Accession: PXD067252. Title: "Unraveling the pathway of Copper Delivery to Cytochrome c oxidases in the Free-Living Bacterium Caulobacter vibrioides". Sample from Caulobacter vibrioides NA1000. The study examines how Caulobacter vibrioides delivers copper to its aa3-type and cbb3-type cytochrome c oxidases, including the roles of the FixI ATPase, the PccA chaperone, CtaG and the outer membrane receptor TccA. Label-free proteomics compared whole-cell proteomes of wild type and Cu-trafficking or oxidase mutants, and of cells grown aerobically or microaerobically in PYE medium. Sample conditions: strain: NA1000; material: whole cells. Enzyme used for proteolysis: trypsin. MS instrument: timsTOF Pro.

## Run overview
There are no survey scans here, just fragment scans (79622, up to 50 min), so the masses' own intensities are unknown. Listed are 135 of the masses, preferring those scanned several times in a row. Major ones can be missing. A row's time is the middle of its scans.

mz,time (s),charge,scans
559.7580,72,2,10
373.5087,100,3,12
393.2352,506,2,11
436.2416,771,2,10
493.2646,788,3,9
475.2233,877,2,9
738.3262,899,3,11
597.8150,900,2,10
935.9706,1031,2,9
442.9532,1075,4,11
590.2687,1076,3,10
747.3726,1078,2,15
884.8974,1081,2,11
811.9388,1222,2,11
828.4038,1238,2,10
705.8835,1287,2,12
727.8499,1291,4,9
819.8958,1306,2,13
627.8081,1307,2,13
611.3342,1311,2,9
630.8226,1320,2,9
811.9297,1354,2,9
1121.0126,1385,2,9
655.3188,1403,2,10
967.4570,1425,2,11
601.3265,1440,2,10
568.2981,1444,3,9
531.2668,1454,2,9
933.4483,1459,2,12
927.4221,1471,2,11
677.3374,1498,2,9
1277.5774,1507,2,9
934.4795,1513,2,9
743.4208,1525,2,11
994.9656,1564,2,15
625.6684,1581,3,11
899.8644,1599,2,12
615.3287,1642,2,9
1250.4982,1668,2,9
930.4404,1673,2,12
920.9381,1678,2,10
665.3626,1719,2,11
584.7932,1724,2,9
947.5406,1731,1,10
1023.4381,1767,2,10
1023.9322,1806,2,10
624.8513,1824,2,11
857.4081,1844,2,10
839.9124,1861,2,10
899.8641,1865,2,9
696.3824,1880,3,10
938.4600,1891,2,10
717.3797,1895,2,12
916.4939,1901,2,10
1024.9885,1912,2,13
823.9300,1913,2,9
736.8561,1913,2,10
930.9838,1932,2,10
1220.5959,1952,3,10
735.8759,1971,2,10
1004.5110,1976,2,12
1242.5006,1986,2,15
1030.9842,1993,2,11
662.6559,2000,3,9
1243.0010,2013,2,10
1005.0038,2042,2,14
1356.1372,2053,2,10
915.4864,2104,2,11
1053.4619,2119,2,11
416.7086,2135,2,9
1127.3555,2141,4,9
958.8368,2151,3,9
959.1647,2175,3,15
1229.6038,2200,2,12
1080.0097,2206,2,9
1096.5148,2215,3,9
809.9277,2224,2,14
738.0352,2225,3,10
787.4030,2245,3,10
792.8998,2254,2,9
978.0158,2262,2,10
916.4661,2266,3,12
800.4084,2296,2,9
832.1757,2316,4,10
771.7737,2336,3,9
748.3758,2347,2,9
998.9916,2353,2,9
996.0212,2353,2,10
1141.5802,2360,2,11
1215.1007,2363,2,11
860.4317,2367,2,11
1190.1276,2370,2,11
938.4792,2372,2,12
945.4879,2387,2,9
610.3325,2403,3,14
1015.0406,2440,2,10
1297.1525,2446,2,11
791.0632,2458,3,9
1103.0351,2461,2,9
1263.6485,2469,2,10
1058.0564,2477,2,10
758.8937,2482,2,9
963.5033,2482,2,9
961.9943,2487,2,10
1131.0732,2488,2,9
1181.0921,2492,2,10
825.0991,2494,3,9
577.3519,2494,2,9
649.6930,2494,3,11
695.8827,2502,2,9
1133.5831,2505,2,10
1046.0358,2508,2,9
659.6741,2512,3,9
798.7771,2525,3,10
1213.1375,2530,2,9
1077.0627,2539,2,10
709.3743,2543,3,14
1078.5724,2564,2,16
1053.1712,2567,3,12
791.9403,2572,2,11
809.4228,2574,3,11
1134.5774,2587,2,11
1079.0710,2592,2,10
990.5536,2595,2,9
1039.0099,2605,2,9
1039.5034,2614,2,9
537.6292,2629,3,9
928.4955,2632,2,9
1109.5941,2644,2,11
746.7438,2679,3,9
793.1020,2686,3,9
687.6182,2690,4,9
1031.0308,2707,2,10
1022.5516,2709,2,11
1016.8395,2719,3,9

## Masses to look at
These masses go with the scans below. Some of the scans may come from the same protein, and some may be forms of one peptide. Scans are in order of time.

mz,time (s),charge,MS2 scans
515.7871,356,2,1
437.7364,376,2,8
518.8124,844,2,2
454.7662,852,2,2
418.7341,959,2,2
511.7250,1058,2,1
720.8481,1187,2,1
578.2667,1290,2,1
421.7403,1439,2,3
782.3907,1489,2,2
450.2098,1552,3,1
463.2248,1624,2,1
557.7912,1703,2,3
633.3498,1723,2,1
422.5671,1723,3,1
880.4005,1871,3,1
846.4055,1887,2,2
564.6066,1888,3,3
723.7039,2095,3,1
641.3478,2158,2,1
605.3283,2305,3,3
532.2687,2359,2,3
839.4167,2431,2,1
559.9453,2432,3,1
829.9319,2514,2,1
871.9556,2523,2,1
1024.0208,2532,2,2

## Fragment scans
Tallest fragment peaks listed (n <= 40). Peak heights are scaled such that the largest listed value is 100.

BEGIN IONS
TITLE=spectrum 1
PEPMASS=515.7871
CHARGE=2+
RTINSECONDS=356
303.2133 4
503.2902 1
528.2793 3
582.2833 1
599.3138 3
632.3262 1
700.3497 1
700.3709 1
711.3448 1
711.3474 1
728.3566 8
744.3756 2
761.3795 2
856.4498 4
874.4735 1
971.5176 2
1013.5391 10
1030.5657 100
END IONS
Likeliest peptide: RIEEAEKR [99%]
Source protein: Threonine--tRNA ligase (thrS, B8GZS7)
Labelled peaks: y2 at 303.21 | y4 at 503.29 | b4 at 528.28 | b5-NH3 at 582.28 | b5 at 599.31 | y5 at 632.33 | b6 at 728.36 | y6 at 761.38 | b7 at 856.45 | y7 at 874.47 | parent at 1030.57

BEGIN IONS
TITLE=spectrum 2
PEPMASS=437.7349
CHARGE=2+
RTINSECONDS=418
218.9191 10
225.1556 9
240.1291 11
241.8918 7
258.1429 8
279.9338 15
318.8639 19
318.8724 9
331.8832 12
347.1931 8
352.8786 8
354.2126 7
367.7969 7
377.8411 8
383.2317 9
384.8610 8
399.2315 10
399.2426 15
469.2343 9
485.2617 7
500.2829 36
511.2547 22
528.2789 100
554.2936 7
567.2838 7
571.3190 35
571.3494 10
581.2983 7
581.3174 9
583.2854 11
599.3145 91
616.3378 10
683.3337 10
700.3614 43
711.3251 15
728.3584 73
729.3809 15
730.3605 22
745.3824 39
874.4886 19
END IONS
Against scan 1, the neutral mass is about 156.10 Da lighter. The peaks in common include scan 1's b4, b5 and b6. Shifted by that mass: that scan's y4 to 347.19 (y3 here).
Likeliest peptide: RIEEAEK [75%] / LREEAEK [5%]
More than one peptide fits the precursor and some of the fragments.
Source protein: Threonine--tRNA ligase (thrS, B8GZS7), if the peptide is right
Labelled peaks, assuming the first: y2-H2O at 258.14 | y3 at 347.19 | b3 at 399.23 | a4 at 500.28 | b4-NH3 at 511.25 | b4 at 528.28 | a5 at 571.32 | b5 at 599.31 | a6 at 700.36 | b6-NH3 at 711.33 | b6 at 728.36

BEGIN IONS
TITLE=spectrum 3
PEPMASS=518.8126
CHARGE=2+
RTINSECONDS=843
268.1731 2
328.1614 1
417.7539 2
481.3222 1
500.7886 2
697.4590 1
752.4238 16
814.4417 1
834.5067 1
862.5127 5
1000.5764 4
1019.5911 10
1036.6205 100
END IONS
Likeliest peptide: KRPVMLHR [90%]
Source protein: Threonine--tRNA ligase (thrS, B8GZS7)
Labelled peaks: b2-NH3 at 268.17 | b4 at 481.32 | y6 at 752.42 | b7 at 862.51 | parent at 1036.62

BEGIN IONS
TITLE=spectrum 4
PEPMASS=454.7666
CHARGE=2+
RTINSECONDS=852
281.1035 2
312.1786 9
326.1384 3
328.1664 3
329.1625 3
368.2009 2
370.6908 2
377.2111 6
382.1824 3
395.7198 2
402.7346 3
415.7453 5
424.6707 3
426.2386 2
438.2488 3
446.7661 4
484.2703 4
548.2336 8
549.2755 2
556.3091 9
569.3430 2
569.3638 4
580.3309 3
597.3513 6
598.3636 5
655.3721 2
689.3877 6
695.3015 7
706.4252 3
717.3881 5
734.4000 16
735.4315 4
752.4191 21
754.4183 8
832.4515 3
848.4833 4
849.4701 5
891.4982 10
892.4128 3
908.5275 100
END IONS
Likeliest peptide: RPVMLHR [99%]
Source protein: Threonine--tRNA ligase (thrS, B8GZS7)
Labelled peaks: y2 at 312.18 | internal-PVM at 328.17 | y6-NH3^2 at 368.20 | b4 at 484.27 | y4 at 556.31 | a5 at 569.36 | b5-NH3 at 580.33 | b5 at 597.35 | y5 at 655.37 | b6-NH3 at 717.39 | b6 at 734.40 | y6 at 752.42 | parent at 908.53

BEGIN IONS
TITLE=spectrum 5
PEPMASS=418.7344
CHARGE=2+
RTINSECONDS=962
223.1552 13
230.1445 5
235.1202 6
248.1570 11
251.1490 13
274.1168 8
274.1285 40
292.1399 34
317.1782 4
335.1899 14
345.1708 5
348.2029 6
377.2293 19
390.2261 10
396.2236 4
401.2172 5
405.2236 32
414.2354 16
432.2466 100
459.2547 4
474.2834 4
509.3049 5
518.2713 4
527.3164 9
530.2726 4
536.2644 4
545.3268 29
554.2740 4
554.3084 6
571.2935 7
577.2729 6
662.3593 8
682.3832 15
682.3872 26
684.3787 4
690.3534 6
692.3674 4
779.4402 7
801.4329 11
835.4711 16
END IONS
Likeliest peptide: GPHLPSTK [99%]
Source protein: Threonine--tRNA ligase (thrS, B8GZS7)
Labelled peaks: internal-HL-CO at 223.16 | internal-PH at 235.12 | y2 at 248.16 | internal-HL at 251.15 | b3-H2O at 274.13 | b3 at 292.14 | y3-H2O at 317.18 | y3 at 335.19 | internal-PHL at 348.20 | a4 at 377.23 | y7^2 at 390.23 | b4 at 405.22 | y4-H2O at 414.24 | y4 at 432.25 | y5-H2O at 527.32 | y5 at 545.33 | b6-H2O at 571.29 | a7 at 662.36 | y6 at 682.39 | b7 at 690.35 | y7 at 779.44

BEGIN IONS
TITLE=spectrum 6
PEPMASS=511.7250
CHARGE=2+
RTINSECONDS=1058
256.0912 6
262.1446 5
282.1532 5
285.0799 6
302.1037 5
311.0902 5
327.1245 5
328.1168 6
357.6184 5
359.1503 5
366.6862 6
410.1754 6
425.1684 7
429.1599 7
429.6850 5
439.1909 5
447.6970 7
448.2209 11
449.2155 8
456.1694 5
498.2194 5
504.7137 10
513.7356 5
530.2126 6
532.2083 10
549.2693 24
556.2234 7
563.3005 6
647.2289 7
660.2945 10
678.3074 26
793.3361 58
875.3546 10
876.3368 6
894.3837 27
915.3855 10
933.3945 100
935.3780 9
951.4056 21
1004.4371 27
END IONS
Likeliest peptide: AGTDETWDK [99%]
Source protein: Threonine--tRNA ligase (thrS, B8GZS7)
Labelled peaks: y2 at 262.14 | b4-H2O at 327.12 | y7-NH3^2 at 439.19 | y7^2 at 447.70 | y3 at 448.22 | b5-H2O at 456.17 | y4 at 549.27 | y5-H2O at 660.29 | y5 at 678.31 | y6 at 793.34 | b8 at 876.34 | y7 at 894.38 | y8-H2O at 933.39 | y8 at 951.41

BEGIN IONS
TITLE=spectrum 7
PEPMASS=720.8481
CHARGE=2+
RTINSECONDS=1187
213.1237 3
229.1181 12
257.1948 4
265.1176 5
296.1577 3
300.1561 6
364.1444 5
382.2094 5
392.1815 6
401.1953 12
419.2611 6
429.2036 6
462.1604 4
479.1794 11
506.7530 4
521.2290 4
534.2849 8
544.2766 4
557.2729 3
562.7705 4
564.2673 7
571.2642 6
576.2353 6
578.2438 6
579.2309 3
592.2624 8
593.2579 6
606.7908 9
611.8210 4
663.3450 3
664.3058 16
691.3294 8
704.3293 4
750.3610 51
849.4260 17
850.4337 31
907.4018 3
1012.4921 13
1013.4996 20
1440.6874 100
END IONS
Likeliest peptide: LDAEYVSEDGSKK [99%]
Source protein: Threonine--tRNA ligase (thrS, B8GZS7)
Labelled peaks: b2 at 229.12 | y2-H2O at 257.19 | b3 at 300.16 | internal-EYV at 392.18 | y4 at 419.26 | b4 at 429.20 | internal-DAEY at 479.18 | y9^2 at 506.75 | y5 at 534.28 | a5 at 564.27 | y10^2 at 571.26 | b5 at 592.26 | y11^2 at 606.79 | y12^2 at 664.31 | b6 at 691.33 | y7 at 750.36 | y8 at 849.43 | b8 at 907.40 | y9 at 1012.49 | parent at 1440.69

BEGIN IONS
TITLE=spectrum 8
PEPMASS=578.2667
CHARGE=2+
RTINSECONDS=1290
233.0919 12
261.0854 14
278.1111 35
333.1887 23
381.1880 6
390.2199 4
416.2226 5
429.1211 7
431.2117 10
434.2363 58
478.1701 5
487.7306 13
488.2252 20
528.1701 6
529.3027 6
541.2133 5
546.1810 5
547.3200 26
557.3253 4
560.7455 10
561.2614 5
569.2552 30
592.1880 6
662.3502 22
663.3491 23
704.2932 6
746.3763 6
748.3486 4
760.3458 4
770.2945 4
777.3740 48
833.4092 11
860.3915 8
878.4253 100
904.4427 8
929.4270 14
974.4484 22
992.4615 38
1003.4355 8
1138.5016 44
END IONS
Likeliest peptide: YNTDDLTASR [99%]
Source protein: TonB-dependent outer membrane receptor (CCNA_02106, A0A0H3C874)
Labelled peaks: b2-NH3 at 261.09 | b2 at 278.11 | y3 at 333.19 | y4-H2O at 416.22 | y4 at 434.24 | y9-H2O^2 at 487.73 | y9-NH3^2 at 488.23 | y5-H2O at 529.30 | y5 at 547.32 | parent-H2O^2 at 569.26 | b5-NH3 at 592.19 | y6 at 662.35 | b6-H2O at 704.29 | y7-NH3 at 760.35 | y7 at 777.37 | y8 at 878.43 | y9-H2O at 974.45 | y9 at 992.46

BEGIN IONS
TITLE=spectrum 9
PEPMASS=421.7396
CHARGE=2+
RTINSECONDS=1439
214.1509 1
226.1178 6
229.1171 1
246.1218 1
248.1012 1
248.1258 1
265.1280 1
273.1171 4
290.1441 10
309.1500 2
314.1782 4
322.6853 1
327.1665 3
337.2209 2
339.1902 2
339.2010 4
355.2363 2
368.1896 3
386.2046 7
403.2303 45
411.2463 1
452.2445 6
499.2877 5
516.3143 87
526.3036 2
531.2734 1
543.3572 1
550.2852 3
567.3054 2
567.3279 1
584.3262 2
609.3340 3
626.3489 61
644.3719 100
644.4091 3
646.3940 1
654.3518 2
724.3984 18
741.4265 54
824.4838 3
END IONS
Likeliest peptide: TPQILDR [99%]
Source protein: Threonine--tRNA ligase (thrS, B8GZS7)
Labelled peaks: internal-PQ at 226.12 | internal-LD at 229.12 | y2-NH3 at 273.12 | y2 at 290.14 | y5-NH3^2 at 314.18 | b3 at 327.17 | internal-PQI at 339.20 | internal-QIL at 355.24 | y3-NH3 at 386.20 | y3 at 403.23 | y4-NH3 at 499.29 | y4 at 516.31 | y5 at 644.37 | y6-NH3 at 724.40 | y6 at 741.43

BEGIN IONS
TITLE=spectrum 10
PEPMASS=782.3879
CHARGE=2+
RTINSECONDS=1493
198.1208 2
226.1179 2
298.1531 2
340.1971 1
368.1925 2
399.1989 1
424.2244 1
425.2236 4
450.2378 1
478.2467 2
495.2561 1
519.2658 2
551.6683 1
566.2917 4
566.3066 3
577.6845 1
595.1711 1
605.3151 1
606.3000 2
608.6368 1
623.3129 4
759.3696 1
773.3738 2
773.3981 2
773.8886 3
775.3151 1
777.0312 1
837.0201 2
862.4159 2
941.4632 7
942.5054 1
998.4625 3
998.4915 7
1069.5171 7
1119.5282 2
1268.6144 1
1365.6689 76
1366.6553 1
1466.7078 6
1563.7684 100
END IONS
Likeliest peptide: PTPGAAAGPGGPGGMGVGR [99%]
Source protein: TonB-dependent outer membrane receptor (CCNA_02106, A0A0H3C874)
Labelled peaks: internal-PGA at 226.12 | internal-PGAAA at 368.19 | b6 at 495.26 | y5 at 519.27 | b7 at 566.29 | y15^2 at 606.30 | b8 at 623.31 | b10-H2O at 759.37 | parent-H2O^2 at 773.37 | y11 at 941.46 | y12 at 998.49 | y13 at 1069.52 | y16 at 1268.61 | y17 at 1365.67 | y18 at 1466.71 | parent at 1563.77

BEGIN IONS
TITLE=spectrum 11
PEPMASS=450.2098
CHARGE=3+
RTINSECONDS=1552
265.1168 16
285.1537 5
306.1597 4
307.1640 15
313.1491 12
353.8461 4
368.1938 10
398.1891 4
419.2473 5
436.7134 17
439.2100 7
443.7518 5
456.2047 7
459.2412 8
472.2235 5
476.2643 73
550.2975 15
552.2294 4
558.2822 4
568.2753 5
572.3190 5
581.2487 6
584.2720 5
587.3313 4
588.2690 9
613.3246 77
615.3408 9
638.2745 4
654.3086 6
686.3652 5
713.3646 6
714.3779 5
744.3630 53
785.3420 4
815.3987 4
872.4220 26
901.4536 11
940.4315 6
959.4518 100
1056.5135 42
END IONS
Likeliest peptide: YEPSGAMHGIMR [99%]
Source protein: Threonine--tRNA ligase (thrS, B8GZS7)
Labelled peaks: a2 at 265.12 | y2 at 306.16 | y5^2 at 307.16 | internal-PSGA at 313.15 | y3 at 419.25 | y8^2 at 436.71 | internal-MHGI at 439.21 | y4-NH3 at 459.24 | y4 at 476.26 | internal-PSGAMH at 581.25 | y11-H2O^2 at 584.27 | y5 at 613.32 | y6 at 744.36 | y7 at 815.40 | y8 at 872.42 | y9 at 959.45 | y10 at 1056.51

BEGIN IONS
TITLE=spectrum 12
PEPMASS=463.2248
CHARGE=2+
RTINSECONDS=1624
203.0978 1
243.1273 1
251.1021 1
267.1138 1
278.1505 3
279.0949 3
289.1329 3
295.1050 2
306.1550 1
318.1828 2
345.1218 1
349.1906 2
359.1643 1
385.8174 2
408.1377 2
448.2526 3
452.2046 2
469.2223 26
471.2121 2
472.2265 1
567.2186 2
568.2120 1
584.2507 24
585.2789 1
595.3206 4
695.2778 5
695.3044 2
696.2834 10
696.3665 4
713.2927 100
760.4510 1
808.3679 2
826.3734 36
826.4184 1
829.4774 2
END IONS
Likeliest peptide: VLEDYMR [99%]
Source protein: Threonine--tRNA ligase (thrS, B8GZS7)
Labelled peaks: internal-DY-CO at 251.10 | internal-DY at 279.09 | y2-NH3 at 289.13 | y2 at 306.16 | internal-EDY at 408.14 | y3 at 469.22 | y4-NH3 at 567.22 | y4 at 584.25 | y5-H2O at 695.28 | y5 at 713.29 | y6-H2O at 808.37 | y6 at 826.37

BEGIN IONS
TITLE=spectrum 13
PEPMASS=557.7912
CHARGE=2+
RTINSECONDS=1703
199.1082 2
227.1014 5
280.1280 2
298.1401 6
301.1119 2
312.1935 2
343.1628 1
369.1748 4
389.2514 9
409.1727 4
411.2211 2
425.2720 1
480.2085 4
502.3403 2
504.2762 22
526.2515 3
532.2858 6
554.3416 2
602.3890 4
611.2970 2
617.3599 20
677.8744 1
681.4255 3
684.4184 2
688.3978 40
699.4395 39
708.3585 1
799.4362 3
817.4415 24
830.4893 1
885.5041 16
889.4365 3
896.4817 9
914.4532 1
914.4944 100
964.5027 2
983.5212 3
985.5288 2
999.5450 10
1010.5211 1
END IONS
Likeliest peptide: EAPEALDTIR [99%]
Source protein: Threonine--tRNA ligase (thrS, B8GZS7)
Labelled peaks: internal-PE-CO at 199.11 | internal-PE at 227.10 | b3-H2O at 280.13 | b3 at 298.14 | internal-APEA at 369.17 | y3 at 389.25 | b4-H2O at 409.17 | internal-PEAL at 411.22 | b5-H2O at 480.21 | y4 at 504.28 | internal-PEALD at 526.25 | b6 at 611.30 | y5 at 617.36 | y6 at 688.40 | y7-H2O at 799.44 | y7 at 817.44 | y8-H2O at 896.48 | y8 at 914.49 | y9 at 985.53
Likely interfering peptide: INGEPTLLQK, 2+, precursor 556.82. Ions: y5 at 602.39 | y6 at 699.44 | y8 at 885.50 | y9 at 999.55

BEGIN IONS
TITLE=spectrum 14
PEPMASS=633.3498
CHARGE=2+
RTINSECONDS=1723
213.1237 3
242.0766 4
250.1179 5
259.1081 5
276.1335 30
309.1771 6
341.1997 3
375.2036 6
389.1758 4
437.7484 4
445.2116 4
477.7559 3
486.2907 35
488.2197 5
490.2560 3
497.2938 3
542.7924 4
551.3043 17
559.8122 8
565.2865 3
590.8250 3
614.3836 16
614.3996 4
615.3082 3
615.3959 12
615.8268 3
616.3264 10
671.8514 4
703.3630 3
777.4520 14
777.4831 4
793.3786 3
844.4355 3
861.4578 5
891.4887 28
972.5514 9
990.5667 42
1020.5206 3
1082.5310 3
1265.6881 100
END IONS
Likeliest peptide: FQVNYKPLEK [99%]
Source protein: TonB-dependent outer membrane receptor (CCNA_02106, A0A0H3C874)
Labelled peaks: b2-NH3 at 259.11 | b2 at 276.13 | b3 at 375.20 | y4 at 486.29 | y9-NH3^2 at 551.30 | y9^2 at 559.81 | y5 at 614.38 | y6 at 777.45 | y7 at 891.49 | y8-H2O at 972.55 | y8 at 990.57 | parent at 1265.69

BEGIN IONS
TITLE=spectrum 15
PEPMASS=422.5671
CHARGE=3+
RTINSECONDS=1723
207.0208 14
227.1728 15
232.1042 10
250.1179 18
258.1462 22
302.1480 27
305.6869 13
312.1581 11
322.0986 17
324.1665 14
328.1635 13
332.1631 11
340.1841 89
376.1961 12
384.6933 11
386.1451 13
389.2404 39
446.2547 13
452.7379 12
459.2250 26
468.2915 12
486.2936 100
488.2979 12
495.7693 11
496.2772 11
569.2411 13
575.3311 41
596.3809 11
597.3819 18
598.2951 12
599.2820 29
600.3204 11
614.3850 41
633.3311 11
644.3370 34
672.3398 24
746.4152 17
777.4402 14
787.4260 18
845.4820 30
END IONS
The same neutral mass as scan 14, at another charge and at about the same time. The peaks in common include that scan's y4, y5 and y6.
Likeliest peptide: FQVNYKPLEK [99%]
Source protein: TonB-dependent outer membrane receptor (CCNA_02106, A0A0H3C874)
Labelled peaks: y2-H2O at 258.15 | internal-PLE at 340.18 | y3 at 389.24 | y7^2 at 446.25 | y4 at 486.29 | b8^2 at 495.77 | y5-H2O at 596.38 | y5 at 614.39 | y6 at 777.44

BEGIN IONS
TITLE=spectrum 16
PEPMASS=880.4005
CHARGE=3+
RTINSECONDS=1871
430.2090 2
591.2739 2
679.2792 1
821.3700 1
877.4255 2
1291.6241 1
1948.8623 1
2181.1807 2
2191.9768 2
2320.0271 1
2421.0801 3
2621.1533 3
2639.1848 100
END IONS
Likeliest peptide: AFTQDDAHIFC[+57.0215]REEQVTEESAR [60%]
Source protein: Threonine--tRNA ligase (thrS, B8GZS7), if the peptide is right
Labelled peaks: b4-H2O at 430.21 | y5 at 591.27 | y18 at 2191.98 | y19 at 2320.03 | y20 at 2421.08 | parent at 2639.18

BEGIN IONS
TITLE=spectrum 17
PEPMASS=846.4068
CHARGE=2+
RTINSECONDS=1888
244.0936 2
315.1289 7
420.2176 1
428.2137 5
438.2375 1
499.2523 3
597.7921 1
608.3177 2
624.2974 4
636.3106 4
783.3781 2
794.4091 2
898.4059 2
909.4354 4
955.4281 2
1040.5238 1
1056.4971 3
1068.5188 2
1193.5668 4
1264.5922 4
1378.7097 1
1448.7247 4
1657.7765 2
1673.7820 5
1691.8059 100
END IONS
Likeliest peptide: NEAIAHFDGIGEQYK [99%]
Source protein: Threonine--tRNA ligase (thrS, B8GZS7)
Labelled peaks: b2 at 244.09 | b3 at 315.13 | b4 at 428.21 | y3 at 438.24 | b5 at 499.25 | a6 at 608.32 | y5 at 624.30 | b6 at 636.31 | b7 at 783.38 | y7 at 794.41 | b8 at 898.41 | y8 at 909.44 | b9 at 955.43 | a10 at 1040.52 | y9 at 1056.50 | b10 at 1068.52 | y10 at 1193.57 | y11 at 1264.59 | y13 at 1448.72 | parent at 1691.81

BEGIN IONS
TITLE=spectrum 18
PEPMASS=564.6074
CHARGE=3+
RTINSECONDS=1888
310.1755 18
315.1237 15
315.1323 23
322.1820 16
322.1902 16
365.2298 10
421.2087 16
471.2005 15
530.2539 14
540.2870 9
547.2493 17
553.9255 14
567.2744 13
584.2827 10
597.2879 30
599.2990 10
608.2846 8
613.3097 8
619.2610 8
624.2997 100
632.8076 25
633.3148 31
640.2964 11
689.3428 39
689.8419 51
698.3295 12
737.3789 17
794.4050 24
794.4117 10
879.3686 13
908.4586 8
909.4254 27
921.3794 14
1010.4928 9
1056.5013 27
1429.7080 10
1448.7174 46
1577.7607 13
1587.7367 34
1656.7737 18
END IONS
The same neutral mass as scan 17, at another charge and at about the same time. Shared peaks include that scan's b3, y5, y7, y8, y9 and y13.
Likeliest peptide: NEAIAHFDGIGEQYK [99%]
Source protein: Threonine--tRNA ligase (thrS, B8GZS7)
Labelled peaks: y2 at 310.18 | b3 at 315.13 | internal-IAH at 322.19 | y3-NH3 at 421.21 | internal-AHFD at 471.20 | y4 at 567.27 | y10^2 at 597.29 | y5 at 624.30 | y11^2 at 632.81 | y11^2 iso1 at 633.31 | y12^2 at 689.34 | y12^2 iso1 at 689.84 | y6 at 737.38 | y7 at 794.41 | y8 at 909.43 | y9 at 1056.50 | y13 at 1448.72 | y14 at 1577.76

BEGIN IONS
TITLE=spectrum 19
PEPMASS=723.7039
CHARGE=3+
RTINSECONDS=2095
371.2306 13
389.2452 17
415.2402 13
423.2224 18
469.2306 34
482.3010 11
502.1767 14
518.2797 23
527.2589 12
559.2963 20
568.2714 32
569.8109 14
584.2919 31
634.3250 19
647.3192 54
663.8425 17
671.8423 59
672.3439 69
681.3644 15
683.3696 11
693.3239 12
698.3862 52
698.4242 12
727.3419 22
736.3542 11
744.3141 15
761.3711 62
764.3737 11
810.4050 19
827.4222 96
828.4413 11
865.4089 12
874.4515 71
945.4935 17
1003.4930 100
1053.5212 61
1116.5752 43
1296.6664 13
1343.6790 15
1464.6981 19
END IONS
Likeliest peptide: GKVEGNIEPEIELNEEEIK [99%]
Source protein: TonB-dependent outer membrane receptor (CCNA_02106, A0A0H3C874)
Labelled peaks: y3-H2O at 371.23 | y3 at 389.25 | internal-IEPE at 469.23 | internal-NEEE at 502.18 | y4 at 518.28 | b10^2 at 527.26 | b6-NH3 at 568.27 | y5 at 647.32 | y11^2 at 671.84 | y11^2 iso1 at 672.34 | b7-NH3 at 681.36 | b7 at 698.39 | y12^2 at 736.35 | y6 at 761.37 | b8-NH3 at 810.41 | b8 at 827.42 | y7 at 874.45 | y8 at 1003.49 | b10 at 1053.52 | y9 at 1116.58

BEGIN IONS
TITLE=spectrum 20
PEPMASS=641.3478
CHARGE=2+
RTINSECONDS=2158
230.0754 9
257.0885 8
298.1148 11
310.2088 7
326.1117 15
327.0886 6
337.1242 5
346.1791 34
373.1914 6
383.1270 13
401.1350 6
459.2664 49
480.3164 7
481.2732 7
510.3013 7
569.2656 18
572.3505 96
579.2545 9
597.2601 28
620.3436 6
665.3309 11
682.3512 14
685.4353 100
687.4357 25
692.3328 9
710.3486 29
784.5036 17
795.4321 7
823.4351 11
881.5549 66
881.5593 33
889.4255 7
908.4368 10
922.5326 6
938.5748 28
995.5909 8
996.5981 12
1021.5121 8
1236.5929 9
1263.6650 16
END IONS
Likeliest peptide: DGGGGGPVLLINGR [99%]
Source protein: TonB-dependent outer membrane receptor (CCNA_02106, A0A0H3C874)
Labelled peaks: b3 at 230.08 | b5-H2O at 326.11 | y3 at 346.18 | b6-H2O at 383.13 | b6 at 401.14 | y4 at 459.27 | a8 at 569.27 | y5 at 572.35 | b8-H2O at 579.25 | b8 at 597.26 | a9 at 682.35 | y6 at 685.44 | b9-H2O at 692.33 | b9 at 710.35 | y7 at 784.50 | a10 at 795.43 | b10 at 823.44 | y8 at 881.55 | y9 at 938.57 | y10 at 995.59

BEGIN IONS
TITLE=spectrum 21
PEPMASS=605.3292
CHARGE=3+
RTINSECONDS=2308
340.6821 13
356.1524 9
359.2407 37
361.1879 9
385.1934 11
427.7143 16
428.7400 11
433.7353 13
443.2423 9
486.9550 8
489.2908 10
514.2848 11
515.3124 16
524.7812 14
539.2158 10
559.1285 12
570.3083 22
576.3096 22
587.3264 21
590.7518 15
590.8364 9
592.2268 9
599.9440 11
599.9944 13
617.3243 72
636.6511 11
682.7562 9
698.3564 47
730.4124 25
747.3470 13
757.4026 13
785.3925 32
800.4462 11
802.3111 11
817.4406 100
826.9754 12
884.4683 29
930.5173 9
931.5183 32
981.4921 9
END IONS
Likeliest peptide: RLGGEGQSVLSLEEALR [99%]
Source protein: Threonine--tRNA ligase (thrS, B8GZS7)
Labelled peaks: b7-H2O^2 at 340.68 | y3 at 359.24 | b9-H2O^2 at 433.74 | b6 at 570.31 | y5 at 617.32 | b7 at 698.36 | y6 at 730.41 | b8 at 785.39 | y7 at 817.44 | b9 at 884.47 | y8 at 930.52

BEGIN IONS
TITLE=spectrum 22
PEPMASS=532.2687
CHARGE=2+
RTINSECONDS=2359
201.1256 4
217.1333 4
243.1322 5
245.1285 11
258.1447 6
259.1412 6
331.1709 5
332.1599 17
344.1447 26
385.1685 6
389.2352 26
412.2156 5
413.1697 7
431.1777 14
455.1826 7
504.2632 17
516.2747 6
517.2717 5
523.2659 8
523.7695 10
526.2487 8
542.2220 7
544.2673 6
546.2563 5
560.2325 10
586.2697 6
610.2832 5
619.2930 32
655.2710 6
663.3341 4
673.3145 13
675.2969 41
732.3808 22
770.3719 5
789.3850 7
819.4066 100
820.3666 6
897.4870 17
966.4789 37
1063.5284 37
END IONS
Likeliest peptide: PFSLDDLEK [99%]
Source protein: Threonine--tRNA ligase (thrS, B8GZS7)
Labelled peaks: a2 at 217.13 | internal-LE at 243.13 | b2 at 245.13 | y2-H2O at 258.14 | b3 at 332.16 | internal-LDD at 344.14 | y3 at 389.24 | internal-SLDD at 431.18 | y4 at 504.26 | parent-H2O^2 at 523.27 | parent-H2O^2 iso1 at 523.77 | y5 at 619.29 | b6 at 675.30 | y6 at 732.38 | b7-H2O at 770.37 | y7 at 819.41 | y8 at 966.48 | parent at 1063.53

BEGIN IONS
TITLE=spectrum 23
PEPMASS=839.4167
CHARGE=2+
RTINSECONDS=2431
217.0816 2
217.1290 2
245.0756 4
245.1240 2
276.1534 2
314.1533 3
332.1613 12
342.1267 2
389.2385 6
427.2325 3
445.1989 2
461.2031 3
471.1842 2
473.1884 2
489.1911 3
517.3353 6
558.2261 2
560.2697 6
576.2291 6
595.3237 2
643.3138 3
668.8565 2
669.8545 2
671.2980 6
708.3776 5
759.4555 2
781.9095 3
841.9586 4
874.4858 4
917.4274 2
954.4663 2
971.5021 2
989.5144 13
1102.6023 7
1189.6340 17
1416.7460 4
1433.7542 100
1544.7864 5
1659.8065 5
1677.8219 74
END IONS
Likeliest peptide: DEPFSLDDLEKIEK [99%]
Source protein: Threonine--tRNA ligase (thrS, B8GZS7)
Labelled peaks: a2 at 217.08 | b2 at 245.08 | y2 at 276.15 | internal-PFS at 332.16 | b3 at 342.13 | y3 at 389.24 | a4 at 461.20 | b4-H2O at 471.18 | internal-DDLE at 473.19 | b4 at 489.19 | y4 at 517.34 | b5-H2O at 558.23 | internal-PFSLD at 560.27 | b5 at 576.23 | y10^2 at 595.32 | y11^2 at 668.86 | b6-H2O at 671.30 | y12-H2O^2 at 708.38 | y6 at 759.46 | y13^2 at 781.91 | y7 at 874.49 | y8-H2O at 971.50 | y8 at 989.51 | y9 at 1102.60 | y10 at 1189.63 | y12-NH3 at 1416.75 | y12 at 1433.75 | y13-H2O at 1544.79 | parent at 1677.82

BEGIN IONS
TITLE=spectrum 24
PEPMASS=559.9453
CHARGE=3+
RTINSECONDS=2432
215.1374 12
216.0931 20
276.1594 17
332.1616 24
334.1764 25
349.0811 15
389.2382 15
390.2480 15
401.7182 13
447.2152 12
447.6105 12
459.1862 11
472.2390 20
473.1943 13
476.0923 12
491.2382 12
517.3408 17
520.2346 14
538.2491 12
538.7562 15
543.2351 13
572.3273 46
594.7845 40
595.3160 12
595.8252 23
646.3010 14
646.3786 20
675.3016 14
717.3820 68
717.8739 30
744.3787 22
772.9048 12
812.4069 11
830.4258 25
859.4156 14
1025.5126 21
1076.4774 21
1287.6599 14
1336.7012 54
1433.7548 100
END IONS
The same neutral mass as scan 23, at another charge and at about the same time. The peaks in common include scan 23's y2, y3, y4, y10^2 and y12.
Likeliest peptide: DEPFSLDDLEKIEK [99%]
Source protein: Threonine--tRNA ligase (thrS, B8GZS7)
Labelled peaks: y2 at 276.16 | internal-PFS at 332.16 | y3 at 389.24 | y4 at 517.34 | y10^2 at 595.32 | y5 at 646.38 | internal-PFSLDD at 675.30 | y12^2 at 717.38 | y13-H2O^2 at 772.90 | y11 at 1336.70 | y12 at 1433.75

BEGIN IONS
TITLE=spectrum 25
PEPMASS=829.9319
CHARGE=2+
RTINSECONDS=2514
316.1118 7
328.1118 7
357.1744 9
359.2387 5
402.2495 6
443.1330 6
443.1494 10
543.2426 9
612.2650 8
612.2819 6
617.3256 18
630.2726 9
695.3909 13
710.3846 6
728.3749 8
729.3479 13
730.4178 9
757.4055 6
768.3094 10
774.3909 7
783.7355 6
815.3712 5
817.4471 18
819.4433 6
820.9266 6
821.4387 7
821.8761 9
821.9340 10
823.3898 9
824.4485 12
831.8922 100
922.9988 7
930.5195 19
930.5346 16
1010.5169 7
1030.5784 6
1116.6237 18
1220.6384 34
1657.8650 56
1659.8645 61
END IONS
Relative to scan 21, the neutral mass is about 155.12 Da lighter. The peaks in common include scan 21's y3, y5, y6, y7 and y8. Shifted by that mass: that scan's b7 to 543.24 (b6 here), b8 to 630.27 (b7 here), b9 to 729.35 (b8 here).
Likeliest peptide: LGGEGQ[+0.9840]SVLSLEEALR [95%]
Source protein: Threonine--tRNA ligase (thrS, B8GZS7)
Labelled peaks: internal-EGQ[+0.9840] at 316.11 | b4 at 357.17 | y3 at 359.24 | b6 at 543.24 | b7-H2O at 612.27 | y5 at 617.33 | b7 at 630.27 | b8 at 729.35 | y6 at 730.42 | y7 at 817.45 | parent-H2O^2 at 820.93 | y8 at 930.52 | y10 at 1116.62

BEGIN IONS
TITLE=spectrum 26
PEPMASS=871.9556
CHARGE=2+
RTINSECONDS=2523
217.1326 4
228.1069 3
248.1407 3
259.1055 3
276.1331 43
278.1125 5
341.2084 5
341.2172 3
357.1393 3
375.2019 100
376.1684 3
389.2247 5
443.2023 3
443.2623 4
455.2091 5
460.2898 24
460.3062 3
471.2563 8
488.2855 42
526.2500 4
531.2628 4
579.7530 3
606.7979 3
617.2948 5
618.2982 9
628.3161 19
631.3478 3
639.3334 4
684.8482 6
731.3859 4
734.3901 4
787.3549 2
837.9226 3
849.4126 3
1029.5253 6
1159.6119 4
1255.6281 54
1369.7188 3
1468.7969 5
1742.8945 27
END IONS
Likeliest peptide: FQVLPEEVALSYGYK [90%]
Source protein: TonB-dependent outer membrane receptor (CCNA_02106, A0A0H3C874)
Labelled peaks: a2 at 248.14 | b2-NH3 at 259.11 | b2 at 276.13 | internal-QVL at 341.22 | b3 at 375.20 | a4 at 460.29 | b4-NH3 at 471.26 | b4 at 488.29 | internal-PEEVA at 526.25 | y5 at 617.29 | y11^2 at 628.32 | internal-PEEVAL at 639.33 | y12^2 at 684.85 | y13^2 at 734.39 | y9 at 1029.53 | y11 at 1255.63 | parent at 1742.89

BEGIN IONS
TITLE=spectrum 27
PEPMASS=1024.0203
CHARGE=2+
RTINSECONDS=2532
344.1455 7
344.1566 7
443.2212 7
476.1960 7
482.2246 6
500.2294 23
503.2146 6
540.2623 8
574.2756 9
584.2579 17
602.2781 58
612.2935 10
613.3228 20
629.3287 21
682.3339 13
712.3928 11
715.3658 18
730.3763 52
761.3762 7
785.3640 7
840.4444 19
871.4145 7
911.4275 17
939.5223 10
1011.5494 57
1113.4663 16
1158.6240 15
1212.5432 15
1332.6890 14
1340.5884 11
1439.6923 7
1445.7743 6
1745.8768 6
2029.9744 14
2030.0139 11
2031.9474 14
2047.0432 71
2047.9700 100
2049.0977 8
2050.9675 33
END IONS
Likeliest peptide: AETSNVISSFPAITPDLER [90%]
Source protein: TonB-dependent outer membrane receptor (CCNA_02106, A0A0H3C874)
Labelled peaks: b5 at 503.21 | b6 at 602.28 | y5-NH3 at 612.29 | y5 at 629.33 | b7 at 715.37 | y6 at 730.38 | b8-NH3 at 785.36 | b9-H2O at 871.41 | y9 at 1011.55 | y10 at 1158.62 | y12 at 1332.69 | y13 at 1445.77 | parent at 2047.04

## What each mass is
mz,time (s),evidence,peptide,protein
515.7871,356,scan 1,RIEEAEKR,thrS
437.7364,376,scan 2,RIEEAEK (uncertain),"thrS, if the peptide is right"
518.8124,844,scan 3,KRPVMLHR,thrS
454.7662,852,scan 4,RPVMLHR,thrS
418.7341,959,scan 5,GPHLPSTK,thrS
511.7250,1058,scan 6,AGTDETWDK,thrS
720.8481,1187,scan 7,LDAEYVSEDGSKK,thrS
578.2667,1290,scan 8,YNTDDLTASR,TonB-dependent outer membrane receptor (A0A0H3C874)
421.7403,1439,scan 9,TPQILDR,thrS
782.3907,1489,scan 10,PTPGAAAGPGGPGGMGVGR,TonB-dependent outer membrane receptor (A0A0H3C874)
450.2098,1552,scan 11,YEPSGAMHGIMR,thrS
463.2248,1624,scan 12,VLEDYMR,thrS
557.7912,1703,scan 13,EAPEALDTIR,thrS
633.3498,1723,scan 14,FQVNYKPLEK,TonB-dependent outer membrane receptor (A0A0H3C874)
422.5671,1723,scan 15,FQVNYKPLEK,TonB-dependent outer membrane receptor (A0A0H3C874)
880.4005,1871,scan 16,AFTQDDAHIFC[+57.0215]REEQVTEESAR (uncertain),"thrS, if the peptide is right"
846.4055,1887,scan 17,NEAIAHFDGIGEQYK,thrS
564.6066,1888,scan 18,NEAIAHFDGIGEQYK,thrS
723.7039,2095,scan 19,GKVEGNIEPEIELNEEEIK,TonB-dependent outer membrane receptor (A0A0H3C874)
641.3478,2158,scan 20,DGGGGGPVLLINGR,TonB-dependent outer membrane receptor (A0A0H3C874)
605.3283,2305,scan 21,RLGGEGQSVLSLEEALR,thrS
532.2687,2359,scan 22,PFSLDDLEK,thrS
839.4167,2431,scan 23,DEPFSLDDLEKIEK,thrS
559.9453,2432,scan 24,DEPFSLDDLEKIEK,thrS
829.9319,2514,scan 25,LGGEGQ[+0.9840]SVLSLEEALR,thrS
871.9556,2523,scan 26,FQVLPEEVALSYGYK,TonB-dependent outer membrane receptor (A0A0H3C874)
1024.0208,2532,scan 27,AETSNVISSFPAITPDLER,TonB-dependent outer membrane receptor (A0A0H3C874)

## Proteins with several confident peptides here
- Scans 1, 3, 4, 5, 6, 7, 9, 11, 12, 13, 17, 18, 21, 22, 23, 24 and 25: 15 peptides of Threonine--tRNA ligase (thrS, B8GZS7). These scans cover residues 68-77, 114-127, 147-161, 188-195, 240-247, 281-287, 300-306, 370-381, 434-442, 499-518 and 616-632 of its 655 residues. Scans 2 and 16 may belong here too.
- Scans 8, 10, 14, 15, 19, 20, 26 and 27: 7 peptides of TonB-dependent outer membrane receptor (CCNA_02106, A0A0H3C874). These scans cover residues 62-80, 105-118, 137-151, 280-289, 616-625, 637-655 and 700-718 of its 919 residues.